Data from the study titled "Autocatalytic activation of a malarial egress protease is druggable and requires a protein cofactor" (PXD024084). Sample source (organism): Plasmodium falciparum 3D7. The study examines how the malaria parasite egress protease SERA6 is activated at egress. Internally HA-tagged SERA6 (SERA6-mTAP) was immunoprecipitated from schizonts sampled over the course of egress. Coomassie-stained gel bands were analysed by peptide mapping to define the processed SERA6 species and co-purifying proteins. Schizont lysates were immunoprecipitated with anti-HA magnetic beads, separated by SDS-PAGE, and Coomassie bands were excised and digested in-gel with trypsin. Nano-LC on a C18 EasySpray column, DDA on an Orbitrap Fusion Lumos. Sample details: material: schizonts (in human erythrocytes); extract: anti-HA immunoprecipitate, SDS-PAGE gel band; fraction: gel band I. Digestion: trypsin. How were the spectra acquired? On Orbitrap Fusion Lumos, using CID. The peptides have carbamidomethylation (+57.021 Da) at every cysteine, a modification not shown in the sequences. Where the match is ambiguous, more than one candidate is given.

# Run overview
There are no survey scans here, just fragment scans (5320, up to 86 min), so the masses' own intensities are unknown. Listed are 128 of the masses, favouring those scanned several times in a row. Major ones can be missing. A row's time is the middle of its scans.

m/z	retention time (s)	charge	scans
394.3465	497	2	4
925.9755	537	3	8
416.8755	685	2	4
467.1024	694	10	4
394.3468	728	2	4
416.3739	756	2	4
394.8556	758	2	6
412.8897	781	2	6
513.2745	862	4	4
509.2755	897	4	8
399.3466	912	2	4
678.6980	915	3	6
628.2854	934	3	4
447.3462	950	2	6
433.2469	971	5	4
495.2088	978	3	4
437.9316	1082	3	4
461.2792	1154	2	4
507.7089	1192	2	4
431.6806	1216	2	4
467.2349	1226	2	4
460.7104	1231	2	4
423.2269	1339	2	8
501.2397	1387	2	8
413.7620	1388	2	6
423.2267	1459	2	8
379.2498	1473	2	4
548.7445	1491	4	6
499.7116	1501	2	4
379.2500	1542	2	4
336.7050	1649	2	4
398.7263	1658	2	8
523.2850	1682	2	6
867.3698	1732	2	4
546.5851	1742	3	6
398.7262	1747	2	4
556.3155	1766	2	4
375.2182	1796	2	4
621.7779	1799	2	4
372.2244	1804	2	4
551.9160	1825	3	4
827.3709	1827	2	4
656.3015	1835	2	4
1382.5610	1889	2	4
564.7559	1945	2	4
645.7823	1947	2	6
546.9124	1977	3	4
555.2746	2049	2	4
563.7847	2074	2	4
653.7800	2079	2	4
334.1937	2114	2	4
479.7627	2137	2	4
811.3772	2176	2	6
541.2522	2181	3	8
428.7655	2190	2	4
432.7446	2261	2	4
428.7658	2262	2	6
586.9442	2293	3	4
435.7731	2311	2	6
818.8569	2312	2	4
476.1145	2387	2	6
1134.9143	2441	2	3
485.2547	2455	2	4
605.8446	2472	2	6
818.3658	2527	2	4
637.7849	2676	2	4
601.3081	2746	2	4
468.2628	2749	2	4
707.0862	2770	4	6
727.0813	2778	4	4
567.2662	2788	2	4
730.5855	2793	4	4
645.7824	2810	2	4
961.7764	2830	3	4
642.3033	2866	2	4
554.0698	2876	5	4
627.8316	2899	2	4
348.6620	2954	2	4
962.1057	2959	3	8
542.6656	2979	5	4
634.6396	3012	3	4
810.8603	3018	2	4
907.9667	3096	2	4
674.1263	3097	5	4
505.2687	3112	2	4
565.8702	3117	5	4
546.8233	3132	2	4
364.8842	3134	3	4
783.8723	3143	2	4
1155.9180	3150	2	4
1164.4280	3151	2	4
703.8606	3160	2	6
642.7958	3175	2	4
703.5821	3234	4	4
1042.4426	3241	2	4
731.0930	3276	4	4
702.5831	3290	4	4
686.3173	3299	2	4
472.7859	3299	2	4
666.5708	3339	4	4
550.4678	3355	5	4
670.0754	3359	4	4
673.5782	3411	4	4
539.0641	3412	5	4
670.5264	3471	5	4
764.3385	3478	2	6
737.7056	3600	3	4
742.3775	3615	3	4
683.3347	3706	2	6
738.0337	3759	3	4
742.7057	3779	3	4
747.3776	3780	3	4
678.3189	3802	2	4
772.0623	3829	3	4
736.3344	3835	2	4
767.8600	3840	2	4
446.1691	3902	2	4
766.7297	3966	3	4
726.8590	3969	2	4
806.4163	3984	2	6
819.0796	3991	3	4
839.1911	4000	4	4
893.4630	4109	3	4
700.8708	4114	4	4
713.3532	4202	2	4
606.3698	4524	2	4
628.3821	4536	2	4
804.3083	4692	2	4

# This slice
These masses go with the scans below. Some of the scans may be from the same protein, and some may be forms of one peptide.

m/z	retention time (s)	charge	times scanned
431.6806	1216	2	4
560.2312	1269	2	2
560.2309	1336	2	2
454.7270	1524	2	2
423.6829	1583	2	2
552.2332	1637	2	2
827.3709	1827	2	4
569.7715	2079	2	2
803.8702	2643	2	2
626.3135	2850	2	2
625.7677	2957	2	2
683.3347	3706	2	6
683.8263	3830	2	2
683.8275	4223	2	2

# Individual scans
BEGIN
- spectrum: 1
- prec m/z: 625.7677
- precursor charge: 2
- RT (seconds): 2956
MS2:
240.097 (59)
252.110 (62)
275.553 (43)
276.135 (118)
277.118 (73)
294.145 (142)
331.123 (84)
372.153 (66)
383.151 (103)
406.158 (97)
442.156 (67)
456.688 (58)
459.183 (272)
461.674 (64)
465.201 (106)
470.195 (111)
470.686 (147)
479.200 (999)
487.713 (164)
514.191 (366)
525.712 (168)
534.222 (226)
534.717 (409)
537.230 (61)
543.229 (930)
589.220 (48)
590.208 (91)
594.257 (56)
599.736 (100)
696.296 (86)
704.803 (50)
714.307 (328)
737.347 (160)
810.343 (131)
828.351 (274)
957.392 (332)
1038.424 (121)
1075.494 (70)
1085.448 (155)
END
Putative IDs: {"NHMMLSNEQF": "very high"}
Peaks accounted for:
mz,ion
294.145,y2+
537.230,y4+
737.347,y6+
252.110,b2+
383.151,b3+
514.191,b4+
714.307,b6+
828.351,b7+
957.392,b8+
479.200,b8++
1085.448,b9+
543.229,b9++
276.135,y2-H2O+
277.118,y2-NH3+
406.158,y3-NH3+
696.296,b6-H2O+
810.343,b7-H2O+
470.195,b8-H2O++
470.686,b8-NH3++
534.222,b9-H2O++
534.717,b9-NH3++
331.123,internal SNE
372.153,internal NEQ
459.183,internal SNEQ

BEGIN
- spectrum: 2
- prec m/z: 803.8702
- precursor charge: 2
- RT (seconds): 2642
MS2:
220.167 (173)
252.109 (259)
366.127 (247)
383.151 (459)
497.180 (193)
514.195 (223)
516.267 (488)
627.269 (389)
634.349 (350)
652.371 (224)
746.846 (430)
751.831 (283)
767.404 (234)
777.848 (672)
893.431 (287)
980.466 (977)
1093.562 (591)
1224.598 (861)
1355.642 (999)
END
Putative IDs: {"NHMMLSNEQ[Deamidated]FINK": "low", "NHMMLSNEQFIN[Deamidated]K": "low", "NHMMLSN[Deamidated]EQFINK": "very low"}
Positional isomers that this scan does not fully resolve.
Peaks accounted for (first sequence):
mz,ion
893.431,y7+
980.466,y8+
1093.562,y9+
1224.598,y10+
1355.642,y11+
746.846,y12++
252.109,b2+
383.151,b3+
514.195,b4+
627.269,b5+
366.127,b3-NH3+

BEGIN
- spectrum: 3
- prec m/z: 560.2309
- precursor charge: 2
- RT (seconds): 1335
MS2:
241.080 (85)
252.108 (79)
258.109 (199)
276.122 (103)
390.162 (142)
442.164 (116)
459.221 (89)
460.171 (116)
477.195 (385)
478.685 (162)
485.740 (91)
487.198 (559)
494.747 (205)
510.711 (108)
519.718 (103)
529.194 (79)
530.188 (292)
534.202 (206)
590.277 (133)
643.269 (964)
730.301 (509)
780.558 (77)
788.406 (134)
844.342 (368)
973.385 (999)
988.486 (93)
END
Putative IDs: {"NHM[Oxidation]MLSNEQ": "moderate", "NHMM[Oxidation]LSNEQ": "very low"}
Positional isomers that this scan does not fully resolve.
Peaks accounted for (first sequence):
mz,ion
276.122,y2+
390.162,y3+
477.195,y4+
590.277,y5+
252.108,b2+
530.188,b4+
643.269,b5+
730.301,b6+
844.342,b7+
973.385,b8+
487.198,b8++
258.109,y2-H2O+
460.171,y4-NH3+
478.685,b8-NH3++

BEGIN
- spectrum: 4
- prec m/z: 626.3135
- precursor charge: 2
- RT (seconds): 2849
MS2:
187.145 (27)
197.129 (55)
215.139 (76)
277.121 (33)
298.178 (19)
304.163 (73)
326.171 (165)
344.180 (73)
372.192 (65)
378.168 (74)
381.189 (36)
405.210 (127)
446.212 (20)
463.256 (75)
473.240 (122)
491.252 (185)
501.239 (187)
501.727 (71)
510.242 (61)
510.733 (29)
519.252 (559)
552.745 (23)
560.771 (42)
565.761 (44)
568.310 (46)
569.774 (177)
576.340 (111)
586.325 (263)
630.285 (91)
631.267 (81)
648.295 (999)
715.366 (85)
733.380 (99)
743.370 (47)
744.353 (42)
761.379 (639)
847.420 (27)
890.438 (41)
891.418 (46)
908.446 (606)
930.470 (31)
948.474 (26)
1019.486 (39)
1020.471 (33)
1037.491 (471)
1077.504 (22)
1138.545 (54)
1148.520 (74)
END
Putative IDs: {"LTEFLENTER": "very high"}
Peaks accounted for:
mz,ion
304.163,y2+
405.210,y3+
519.252,y4+
648.295,y5+
761.379,y6+
381.189,y6++
908.446,y7+
1037.491,y8+
1138.545,y9+
569.774,y9++
215.139,b2+
344.180,b3+
491.252,b4+
733.380,b6+
847.420,b7+
948.474,b8+
1077.504,b9+
501.239,y4-H2O+
630.285,y5-H2O+
631.267,y5-NH3+
743.370,y6-H2O+
744.353,y6-NH3+
372.192,y6-H2O++
890.438,y7-H2O+
891.418,y7-NH3+
446.212,y7-NH3++
1019.486,y8-H2O+
1020.471,y8-NH3+
510.242,y8-H2O++
510.733,y8-NH3++
560.771,y9-H2O++
197.129,b2-H2O+
326.171,b3-H2O+
473.240,b4-H2O+
586.325,b5-H2O+
715.366,b6-H2O+
187.145,a2+
463.256,a4+
277.121,internal EF
378.168,internal TEF

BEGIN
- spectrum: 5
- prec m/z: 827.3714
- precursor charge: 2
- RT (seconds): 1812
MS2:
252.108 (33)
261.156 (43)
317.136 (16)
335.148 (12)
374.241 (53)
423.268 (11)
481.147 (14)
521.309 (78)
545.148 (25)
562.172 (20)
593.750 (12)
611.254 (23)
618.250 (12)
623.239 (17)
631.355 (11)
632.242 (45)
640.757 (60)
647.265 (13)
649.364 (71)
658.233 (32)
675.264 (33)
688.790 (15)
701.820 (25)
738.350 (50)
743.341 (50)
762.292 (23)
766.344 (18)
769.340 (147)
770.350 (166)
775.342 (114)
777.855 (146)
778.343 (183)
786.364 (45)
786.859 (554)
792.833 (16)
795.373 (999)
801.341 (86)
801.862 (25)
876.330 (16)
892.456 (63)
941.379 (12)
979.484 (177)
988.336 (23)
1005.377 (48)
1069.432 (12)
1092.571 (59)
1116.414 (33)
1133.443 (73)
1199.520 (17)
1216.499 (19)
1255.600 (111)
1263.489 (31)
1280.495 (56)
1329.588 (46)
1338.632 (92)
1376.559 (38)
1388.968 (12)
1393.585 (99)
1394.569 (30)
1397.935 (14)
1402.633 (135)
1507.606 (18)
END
Putative IDs: {"NHM[Oxidation]M[Dioxidation]LSNEQFINK": "high"}
Peaks accounted for:
mz,ion
261.156,y2+
374.241,y3+
521.309,y4+
649.364,y5+
892.456,y7+
979.484,y8+
1092.571,y9+
1255.600,y10+
1402.633,y11+
701.820,y11++
770.350,y12++
252.108,b2+
562.172,b4+
675.264,b5+
762.292,b6+
876.330,b7+
1005.377,b8+
1133.443,b9+
1280.495,b10+
640.757,b10++
1393.585,b11+
1338.632,y11-CH4SO+
738.350,y12-CH4SO++
335.148,b3-CH4SO+
545.148,b4-NH3+
658.233,b5-NH3+
941.379,b8-CH4SO+
1069.432,b9-CH4SO+
1116.414,b9-NH3+
1216.499,b10-CH4SO+
1263.489,b10-NH3+
632.242,b10-NH3++
1329.588,b11-CH4SO+
1376.559,b11-NH3+
688.790,b11-NH3++
647.265,a5+
795.373,precursor-CH4SO++

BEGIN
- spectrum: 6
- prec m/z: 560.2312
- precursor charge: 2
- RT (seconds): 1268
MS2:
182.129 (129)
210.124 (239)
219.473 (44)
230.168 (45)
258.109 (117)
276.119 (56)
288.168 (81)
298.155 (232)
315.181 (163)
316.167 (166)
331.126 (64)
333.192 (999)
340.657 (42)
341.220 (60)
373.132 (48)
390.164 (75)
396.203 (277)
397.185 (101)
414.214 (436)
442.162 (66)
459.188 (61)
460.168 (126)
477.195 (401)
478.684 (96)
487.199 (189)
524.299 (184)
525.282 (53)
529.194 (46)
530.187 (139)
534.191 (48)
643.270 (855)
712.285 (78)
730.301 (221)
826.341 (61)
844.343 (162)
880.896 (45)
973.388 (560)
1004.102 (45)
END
Putative IDs: {"NHM[Oxidation]MLSNEQ": "moderate", "NHMM[Oxidation]LSNEQ": "very low"}
Positional isomers that this scan does not fully resolve.
Peaks accounted for (first sequence):
mz,ion
276.119,y2+
390.164,y3+
477.195,y4+
530.187,b4+
643.270,b5+
730.301,b6+
844.343,b7+
973.388,b8+
487.199,b8++
258.109,y2-H2O+
373.132,y3-NH3+
459.188,y4-H2O+
460.168,y4-NH3+
712.285,b6-H2O+
826.341,b7-H2O+
478.684,b8-NH3++
331.126,internal SNE

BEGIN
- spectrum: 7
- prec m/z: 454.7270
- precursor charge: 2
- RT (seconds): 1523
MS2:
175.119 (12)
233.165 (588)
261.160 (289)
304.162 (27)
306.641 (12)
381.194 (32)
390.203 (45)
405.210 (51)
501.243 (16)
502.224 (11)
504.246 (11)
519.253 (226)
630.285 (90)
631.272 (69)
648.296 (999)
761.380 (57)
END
Relative to scan 4, this peptide measures about 343.17 Da lighter. Shared peaks include scan 4's y2+, y3+, y4+, y5+, y6+ and y6++. Moved by the same mass: that scan's b6+ to 390.203 (b3+ here), b7+ to 504.246 (b4+ here).
Putative IDs: {"FLENTER": "very high"}
Peaks accounted for:
mz,ion
175.119,y1+
304.162,y2+
405.210,y3+
519.253,y4+
648.296,y5+
761.380,y6+
381.194,y6++
261.160,b2+
390.203,b3+
504.246,b4+
501.243,y4-H2O+
502.224,y4-NH3+
630.285,y5-H2O+
631.272,y5-NH3+
233.165,a2+

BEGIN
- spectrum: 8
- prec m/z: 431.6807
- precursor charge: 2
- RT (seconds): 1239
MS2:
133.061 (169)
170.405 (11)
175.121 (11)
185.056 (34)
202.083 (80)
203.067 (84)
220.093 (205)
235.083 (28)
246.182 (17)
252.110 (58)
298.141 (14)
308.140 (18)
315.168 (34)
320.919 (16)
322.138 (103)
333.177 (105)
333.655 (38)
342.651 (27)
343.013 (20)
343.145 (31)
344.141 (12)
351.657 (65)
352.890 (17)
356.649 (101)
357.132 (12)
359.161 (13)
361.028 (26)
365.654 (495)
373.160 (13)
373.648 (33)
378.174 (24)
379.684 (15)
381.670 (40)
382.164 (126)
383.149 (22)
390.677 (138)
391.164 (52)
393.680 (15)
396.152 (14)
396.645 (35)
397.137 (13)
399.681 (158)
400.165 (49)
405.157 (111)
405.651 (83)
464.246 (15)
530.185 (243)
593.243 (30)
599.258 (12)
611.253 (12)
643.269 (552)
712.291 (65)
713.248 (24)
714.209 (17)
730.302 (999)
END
Putative IDs: {"NHMM[Oxidation]LSN": "high", "NHM[Oxidation]MLSN": "very low"}
Positional isomers that this scan does not fully resolve.
Peaks accounted for (first sequence):
mz,ion
133.061,y1+
220.093,y2+
333.177,y3+
611.253,y5+
252.110,b2+
383.149,b3+
530.185,b4+
643.269,b5+
322.138,b5++
730.302,b6+
365.654,b6++
202.083,y2-H2O+
203.067,y2-NH3+
315.168,y3-H2O+
593.243,y5-H2O+
235.083,b2-NH3+
712.291,b6-H2O+
356.649,b6-H2O++
399.681,precursor-CH4SO++

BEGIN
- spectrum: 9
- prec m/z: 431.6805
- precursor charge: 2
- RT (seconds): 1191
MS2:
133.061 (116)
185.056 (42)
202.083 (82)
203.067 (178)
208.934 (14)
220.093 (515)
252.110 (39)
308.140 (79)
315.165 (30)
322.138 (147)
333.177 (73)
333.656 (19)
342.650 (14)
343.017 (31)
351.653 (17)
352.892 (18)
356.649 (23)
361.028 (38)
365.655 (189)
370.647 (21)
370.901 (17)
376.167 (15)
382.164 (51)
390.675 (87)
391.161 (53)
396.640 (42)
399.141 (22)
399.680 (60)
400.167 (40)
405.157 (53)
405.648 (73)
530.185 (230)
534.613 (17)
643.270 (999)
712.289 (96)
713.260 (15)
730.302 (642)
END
The same precursor as scan 8. A modification may sit on another residue here, which would move the fragments between the two sites. Shared peaks include scan 8's b4+, b5+, b5++, b6+, b6++, y1+, y2+ and y3+.
Putative IDs: {"NHM[Oxidation]MLSN": "high", "NHMM[Oxidation]LSN": "very low"}
Positional isomers that this scan does not fully resolve.
Peaks accounted for (first sequence):
mz,ion
133.061,y1+
220.093,y2+
333.177,y3+
252.110,b2+
399.141,b3+
530.185,b4+
643.270,b5+
322.138,b5++
730.302,b6+
365.655,b6++
202.083,y2-H2O+
203.067,y2-NH3+
315.165,y3-H2O+
712.289,b6-H2O+
356.649,b6-H2O++
399.680,precursor-CH4SO++

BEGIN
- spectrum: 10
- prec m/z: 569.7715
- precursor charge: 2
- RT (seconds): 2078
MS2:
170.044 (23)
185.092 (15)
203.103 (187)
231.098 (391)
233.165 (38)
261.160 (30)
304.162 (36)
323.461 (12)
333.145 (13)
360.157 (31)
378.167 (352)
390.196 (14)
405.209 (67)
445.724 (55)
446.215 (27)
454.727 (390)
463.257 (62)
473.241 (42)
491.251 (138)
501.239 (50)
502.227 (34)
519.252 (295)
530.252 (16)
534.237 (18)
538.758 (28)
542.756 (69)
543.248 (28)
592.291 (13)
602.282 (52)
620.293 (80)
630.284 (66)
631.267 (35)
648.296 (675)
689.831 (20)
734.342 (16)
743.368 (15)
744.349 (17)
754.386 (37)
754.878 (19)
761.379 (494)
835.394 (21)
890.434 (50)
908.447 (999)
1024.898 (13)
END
Against scan 4, this peptide measures about 113.08 Da lighter. Recurring here: that scan's y2+, y3+, y4+, y5+, y6+ and y7+. Moved by the same mass: scan 4's b3+ to 231.098 (b2+ here), b4+ to 378.167 (b3+ here), b6+ to 620.293 (b5+ here), b7+ to 734.342 (b6+ here).
Putative IDs: {"TEFLENTER": "very high"}
Peaks accounted for:
mz,ion
304.162,y2+
405.209,y3+
519.252,y4+
648.296,y5+
761.379,y6+
908.447,y7+
454.727,y7++
231.098,b2+
378.167,b3+
491.251,b4+
620.293,b5+
734.342,b6+
501.239,y4-H2O+
502.227,y4-NH3+
630.284,y5-H2O+
631.267,y5-NH3+
743.368,y6-H2O+
744.349,y6-NH3+
890.434,y7-H2O+
445.724,y7-H2O++
446.215,y7-NH3++
360.157,b3-H2O+
473.241,b4-H2O+
602.282,b5-H2O+
203.103,a2+
463.257,a4+
233.165,internal FL-CO
261.160,internal FL

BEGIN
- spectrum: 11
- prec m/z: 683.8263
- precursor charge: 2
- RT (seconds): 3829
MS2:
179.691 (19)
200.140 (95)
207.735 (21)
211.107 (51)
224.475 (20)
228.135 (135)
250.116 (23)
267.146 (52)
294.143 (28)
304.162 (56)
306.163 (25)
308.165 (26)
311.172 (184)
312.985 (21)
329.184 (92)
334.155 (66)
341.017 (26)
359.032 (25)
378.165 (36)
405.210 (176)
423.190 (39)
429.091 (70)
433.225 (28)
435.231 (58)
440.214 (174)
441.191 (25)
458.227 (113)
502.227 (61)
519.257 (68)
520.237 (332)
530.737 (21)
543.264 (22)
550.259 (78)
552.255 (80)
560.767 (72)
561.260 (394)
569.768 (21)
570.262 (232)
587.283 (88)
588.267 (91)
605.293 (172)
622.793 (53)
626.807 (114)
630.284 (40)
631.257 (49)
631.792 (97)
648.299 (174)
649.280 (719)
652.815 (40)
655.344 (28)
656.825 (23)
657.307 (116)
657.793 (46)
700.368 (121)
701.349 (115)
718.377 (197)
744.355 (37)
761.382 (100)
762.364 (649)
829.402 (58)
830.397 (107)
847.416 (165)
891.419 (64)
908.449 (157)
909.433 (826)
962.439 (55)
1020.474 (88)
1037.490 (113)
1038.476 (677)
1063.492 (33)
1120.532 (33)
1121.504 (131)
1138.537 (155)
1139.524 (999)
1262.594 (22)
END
Compared with scan 4, this peptide measures about 115.03 Da heavier. The peaks in common include scan 4's y2+ and y3+. Shifted by that mass: that scan's b7+ to 962.439 (b8+ here), b8+ to 1063.492 (b9+ here).
Putative IDs: {"NLTEFLEN[Deamidated]TER": "very high"}
Peaks accounted for:
mz,ion
304.162,y2+
405.210,y3+
520.237,y4+
649.280,y5+
762.364,y6+
909.433,y7+
1038.476,y8+
1139.524,y9+
570.262,y9++
626.807,y10++
228.135,b2+
329.184,b3+
458.227,b4+
605.293,b5+
718.377,b6+
847.416,b7+
962.439,b8+
1063.492,b9+
502.227,y4-H2O+
744.355,y6-H2O+
891.419,y7-H2O+
1020.474,y8-H2O+
1121.504,y9-H2O+
561.260,y9-H2O++
211.107,b2-NH3+
311.172,b3-H2O+
440.214,b4-H2O+
587.283,b5-H2O+
588.267,b5-NH3+
700.368,b6-H2O+
701.349,b6-NH3+
829.402,b7-H2O+
830.397,b7-NH3+
200.140,a2+
378.165,internal TEF

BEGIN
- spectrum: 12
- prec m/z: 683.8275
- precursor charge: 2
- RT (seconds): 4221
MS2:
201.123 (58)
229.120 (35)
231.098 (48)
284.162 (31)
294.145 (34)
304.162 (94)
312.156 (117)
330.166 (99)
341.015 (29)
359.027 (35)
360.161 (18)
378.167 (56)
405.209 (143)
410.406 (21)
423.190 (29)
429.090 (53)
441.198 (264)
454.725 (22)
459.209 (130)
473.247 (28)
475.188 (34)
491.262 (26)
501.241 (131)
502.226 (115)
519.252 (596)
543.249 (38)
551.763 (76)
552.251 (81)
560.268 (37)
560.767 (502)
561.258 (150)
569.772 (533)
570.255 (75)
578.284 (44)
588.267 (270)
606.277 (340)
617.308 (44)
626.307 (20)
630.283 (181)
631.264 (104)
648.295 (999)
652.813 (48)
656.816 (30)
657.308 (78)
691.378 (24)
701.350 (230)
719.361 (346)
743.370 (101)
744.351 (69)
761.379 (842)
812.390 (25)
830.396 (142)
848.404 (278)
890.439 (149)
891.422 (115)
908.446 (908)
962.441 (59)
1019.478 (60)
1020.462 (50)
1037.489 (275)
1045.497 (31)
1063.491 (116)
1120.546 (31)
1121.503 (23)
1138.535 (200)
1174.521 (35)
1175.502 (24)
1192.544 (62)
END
Same precursor as scan 11, but 7 min later. A modification may sit on another residue here, which would move the fragments between the two sites. Shared peaks include scan 11's b8+, b9+, y2+ and y3+.
Putative IDs: {"N[Deamidated]LTEFLENTER": "very high"}
Peaks accounted for:
mz,ion
304.162,y2+
405.209,y3+
519.252,y4+
648.295,y5+
761.379,y6+
908.446,y7+
454.725,y7++
1037.489,y8+
1138.535,y9+
569.772,y9++
229.120,b2+
330.166,b3+
459.209,b4+
606.277,b5+
719.361,b6+
848.404,b7+
962.441,b8+
1063.491,b9+
1192.544,b10+
501.241,y4-H2O+
502.226,y4-NH3+
630.283,y5-H2O+
631.264,y5-NH3+
743.370,y6-H2O+
744.351,y6-NH3+
890.439,y7-H2O+
891.422,y7-NH3+
1019.478,y8-H2O+
1020.462,y8-NH3+
1121.503,y9-NH3+
560.767,y9-H2O++
561.258,y9-NH3++
617.308,y10-H2O++
312.156,b3-H2O+
441.198,b4-H2O+
588.267,b5-H2O+
701.350,b6-H2O+
830.396,b7-H2O+
1174.521,b10-H2O+
1175.502,b10-NH3+
201.123,a2+
578.284,a5+
231.098,internal TE
378.167,internal TEF

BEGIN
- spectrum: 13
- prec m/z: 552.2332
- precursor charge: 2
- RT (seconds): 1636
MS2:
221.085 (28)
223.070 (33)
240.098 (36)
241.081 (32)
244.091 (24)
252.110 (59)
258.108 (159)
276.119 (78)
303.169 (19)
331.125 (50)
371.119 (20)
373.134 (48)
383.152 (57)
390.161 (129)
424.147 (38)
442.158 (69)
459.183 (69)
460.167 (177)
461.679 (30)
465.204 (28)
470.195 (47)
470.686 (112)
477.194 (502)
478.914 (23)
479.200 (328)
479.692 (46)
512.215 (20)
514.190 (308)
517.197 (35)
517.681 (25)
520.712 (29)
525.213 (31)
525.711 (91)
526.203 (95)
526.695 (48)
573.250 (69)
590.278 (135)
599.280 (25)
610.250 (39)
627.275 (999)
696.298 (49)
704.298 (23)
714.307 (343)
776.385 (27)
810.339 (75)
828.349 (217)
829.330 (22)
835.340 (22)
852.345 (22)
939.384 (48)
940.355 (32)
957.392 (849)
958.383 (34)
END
Relative to scan 1, this peptide measures about 147.07 Da lighter. Recurring here: that scan's b2+, b3+, b4+, b6+, b7+, b8+ and b8++. Shifted by that mass: that scan's y4+ to 390.161 (y3+ here), y6+ to 590.278 (y5+ here).
Putative IDs: {"NHMMLSNEQ": "very high"}
Peaks accounted for:
mz,ion
276.119,y2+
390.161,y3+
477.194,y4+
590.278,y5+
252.110,b2+
383.152,b3+
514.190,b4+
627.275,b5+
714.307,b6+
828.349,b7+
957.392,b8+
479.200,b8++
258.108,y2-H2O+
373.134,y3-NH3+
459.183,y4-H2O+
460.167,y4-NH3+
573.250,y5-NH3+
704.298,y6-NH3+
835.340,y7-NH3+
610.250,b5-NH3+
696.298,b6-H2O+
810.339,b7-H2O+
939.384,b8-H2O+
470.195,b8-H2O++
470.686,b8-NH3++
599.280,a5+
244.091,internal NE
331.125,internal SNE

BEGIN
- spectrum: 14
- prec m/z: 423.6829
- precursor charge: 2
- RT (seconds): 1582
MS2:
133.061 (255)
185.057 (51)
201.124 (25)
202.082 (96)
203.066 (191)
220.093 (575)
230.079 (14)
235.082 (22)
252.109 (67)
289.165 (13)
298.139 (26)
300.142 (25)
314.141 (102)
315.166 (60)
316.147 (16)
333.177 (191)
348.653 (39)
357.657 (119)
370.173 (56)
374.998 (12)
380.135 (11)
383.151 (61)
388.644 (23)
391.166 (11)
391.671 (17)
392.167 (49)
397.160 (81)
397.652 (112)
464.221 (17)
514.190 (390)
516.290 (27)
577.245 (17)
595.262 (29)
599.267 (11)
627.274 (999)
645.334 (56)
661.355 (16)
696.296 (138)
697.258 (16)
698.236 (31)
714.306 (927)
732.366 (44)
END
Relative to scan 9, the neutral mass is about 16.00 Da lighter. The peaks in common include that scan's b2+, y1+, y2+ and y3+. Moved by the same mass, divided by the ion's charge: that scan's b3+ to 383.151, b4+ to 514.190, b5+ to 627.274, b5++ to 314.141, b6+ to 714.306.
Putative IDs: {"NHMMLSN": "very high"}
Peaks accounted for:
mz,ion
133.061,y1+
220.093,y2+
333.177,y3+
464.221,y4+
595.262,y5+
252.109,b2+
383.151,b3+
514.190,b4+
627.274,b5+
314.141,b5++
714.306,b6+
357.657,b6++
202.082,y2-H2O+
203.066,y2-NH3+
315.166,y3-H2O+
316.147,y3-NH3+
577.245,y5-H2O+
235.082,b2-NH3+
696.296,b6-H2O+
348.653,b6-H2O++
201.124,internal LS

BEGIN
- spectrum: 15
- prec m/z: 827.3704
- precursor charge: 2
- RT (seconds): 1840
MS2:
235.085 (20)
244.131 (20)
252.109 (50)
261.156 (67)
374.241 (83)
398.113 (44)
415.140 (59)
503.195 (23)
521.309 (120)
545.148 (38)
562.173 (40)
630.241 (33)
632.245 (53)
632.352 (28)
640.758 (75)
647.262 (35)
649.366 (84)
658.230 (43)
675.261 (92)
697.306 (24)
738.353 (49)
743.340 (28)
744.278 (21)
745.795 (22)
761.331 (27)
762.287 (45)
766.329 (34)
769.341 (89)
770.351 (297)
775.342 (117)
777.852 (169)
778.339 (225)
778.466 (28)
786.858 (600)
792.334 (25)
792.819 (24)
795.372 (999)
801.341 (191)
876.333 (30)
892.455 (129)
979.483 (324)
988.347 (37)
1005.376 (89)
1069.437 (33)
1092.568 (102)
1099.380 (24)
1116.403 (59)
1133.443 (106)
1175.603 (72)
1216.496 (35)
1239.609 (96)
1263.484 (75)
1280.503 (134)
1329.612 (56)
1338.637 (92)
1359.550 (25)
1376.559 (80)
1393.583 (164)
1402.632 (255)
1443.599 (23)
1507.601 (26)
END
The same precursor as scan 5 and at about the same time. A modification may sit on another residue here, which would move the fragments between the two sites. The peaks in common include scan 5's y3+, y4+, y5+, y7+, y8+, y9+, y11+ and y12++.
Putative IDs: {"NHM[Dioxidation]M[Oxidation]LSNEQFINK": "high"}
Peaks accounted for:
mz,ion
261.156,y2+
374.241,y3+
521.309,y4+
649.366,y5+
892.455,y7+
979.483,y8+
1092.568,y9+
1239.609,y10+
1402.632,y11+
770.351,y12++
252.109,b2+
415.140,b3+
562.173,b4+
675.261,b5+
762.287,b6+
876.333,b7+
1005.376,b8+
503.195,b8++
1133.443,b9+
1280.503,b10+
640.758,b10++
1393.583,b11+
697.306,b11++
244.131,y2-NH3+
1175.603,y10-CH4SO+
1338.637,y11-CH4SO+
738.353,y12-CH4SO++
235.085,b2-NH3+
398.113,b3-NH3+
545.148,b4-NH3+
658.230,b5-NH3+
744.278,b6-H2O+
988.347,b8-NH3+
1069.437,b9-CH4SO+
1116.403,b9-NH3+
1263.484,b10-NH3+
632.245,b10-NH3++
1376.559,b11-NH3+
745.795,b12-NH3++
647.262,a5+
795.372,precursor-CH4SO++

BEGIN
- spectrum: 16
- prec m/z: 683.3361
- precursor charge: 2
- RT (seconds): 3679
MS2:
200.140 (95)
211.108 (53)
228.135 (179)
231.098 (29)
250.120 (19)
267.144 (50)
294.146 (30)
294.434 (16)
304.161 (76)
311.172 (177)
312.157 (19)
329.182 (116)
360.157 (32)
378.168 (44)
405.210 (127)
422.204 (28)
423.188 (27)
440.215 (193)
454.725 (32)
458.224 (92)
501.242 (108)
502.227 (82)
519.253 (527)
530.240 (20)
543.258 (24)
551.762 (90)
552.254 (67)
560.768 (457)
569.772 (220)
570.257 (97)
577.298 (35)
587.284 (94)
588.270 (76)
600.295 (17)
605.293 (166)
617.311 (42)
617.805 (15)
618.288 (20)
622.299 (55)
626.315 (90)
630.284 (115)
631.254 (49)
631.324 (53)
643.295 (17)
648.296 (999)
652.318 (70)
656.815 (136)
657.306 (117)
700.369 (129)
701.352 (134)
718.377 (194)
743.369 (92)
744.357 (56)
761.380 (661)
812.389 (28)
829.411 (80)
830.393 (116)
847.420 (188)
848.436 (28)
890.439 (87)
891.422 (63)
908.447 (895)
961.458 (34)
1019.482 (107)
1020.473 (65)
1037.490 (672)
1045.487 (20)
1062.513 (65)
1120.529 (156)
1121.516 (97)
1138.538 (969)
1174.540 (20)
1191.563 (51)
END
Relative to scan 11, this peptide measures about 0.98 Da lighter. The peaks in common include that scan's b2+, b3+, b4+, b5+, b6+, b7+, y2+ and y3+. Moved by the same mass: that scan's b8+ to 961.458, b9+ to 1062.513, y4+ to 519.253, y5+ to 648.296, y6+ to 761.380.
Putative IDs: {"NLTEFLENTER": "very high"}
Peaks accounted for:
mz,ion
304.161,y2+
405.210,y3+
519.253,y4+
648.296,y5+
761.380,y6+
908.447,y7+
454.725,y7++
1037.490,y8+
1138.538,y9+
569.772,y9++
626.315,y10++
228.135,b2+
329.182,b3+
458.224,b4+
605.293,b5+
718.377,b6+
847.420,b7+
961.458,b8+
1062.513,b9+
1191.563,b10+
501.242,y4-H2O+
502.227,y4-NH3+
630.284,y5-H2O+
743.369,y6-H2O+
744.357,y6-NH3+
890.439,y7-H2O+
891.422,y7-NH3+
1019.482,y8-H2O+
1020.473,y8-NH3+
1120.529,y9-H2O+
1121.516,y9-NH3+
560.768,y9-H2O++
617.311,y10-H2O++
617.805,y10-NH3++
211.108,b2-NH3+
311.172,b3-H2O+
312.157,b3-NH3+
440.215,b4-H2O+
587.284,b5-H2O+
588.270,b5-NH3+
700.369,b6-H2O+
701.352,b6-NH3+
829.411,b7-H2O+
830.393,b7-NH3+
1045.487,b9-NH3+
200.140,a2+
577.298,a5+
231.098,internal TE
360.157,internal TEF-H2O
378.168,internal TEF

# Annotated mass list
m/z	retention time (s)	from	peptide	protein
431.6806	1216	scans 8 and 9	NHMM[Oxidation]LSN (site uncertain)	Merozoite surface protein MSA180 (Q8IJQ4)
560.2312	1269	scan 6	NHM[Oxidation]MLSNEQ (site uncertain)	Merozoite surface protein MSA180 (Q8IJQ4)
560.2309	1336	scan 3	NHM[Oxidation]MLSNEQ (site uncertain)	Merozoite surface protein MSA180 (Q8IJQ4)
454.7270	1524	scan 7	FLENTER	Merozoite surface protein MSA180 (Q8IJQ4)
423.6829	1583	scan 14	NHMMLSN	Merozoite surface protein MSA180 (Q8IJQ4)
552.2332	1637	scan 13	NHMMLSNEQ	Merozoite surface protein MSA180 (Q8IJQ4)
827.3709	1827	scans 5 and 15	NHM[Oxidation]M[Dioxidation]LSNEQFINK	Merozoite surface protein MSA180 (Q8IJQ4)
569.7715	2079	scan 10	TEFLENTER	Merozoite surface protein MSA180 (Q8IJQ4)
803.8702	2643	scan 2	NHMMLSNEQ[Deamidated]FINK (site uncertain)	Merozoite surface protein MSA180 (Q8IJQ4)
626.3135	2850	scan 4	LTEFLENTER	Merozoite surface protein MSA180 (Q8IJQ4)
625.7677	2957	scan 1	NHMMLSNEQF	Merozoite surface protein MSA180 (Q8IJQ4)
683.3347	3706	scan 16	NLTEFLENTER	Merozoite surface protein MSA180 (Q8IJQ4)
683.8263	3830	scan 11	NLTEFLEN[Deamidated]TER	Merozoite surface protein MSA180 (Q8IJQ4)
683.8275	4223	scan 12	N[Deamidated]LTEFLENTER	Merozoite surface protein MSA180 (Q8IJQ4)

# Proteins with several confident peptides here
- Scans 1, 2, 3, 4, 5, 6, 7, 8, 9, 10, 11, 12, 13, 14, 15 and 16: 8 peptides of Merozoite surface protein MSA180 (PF3D7_1014100, Q8IJQ4). These scans cover residues 1204-1214 and 1221-1233 of its 1455 residues.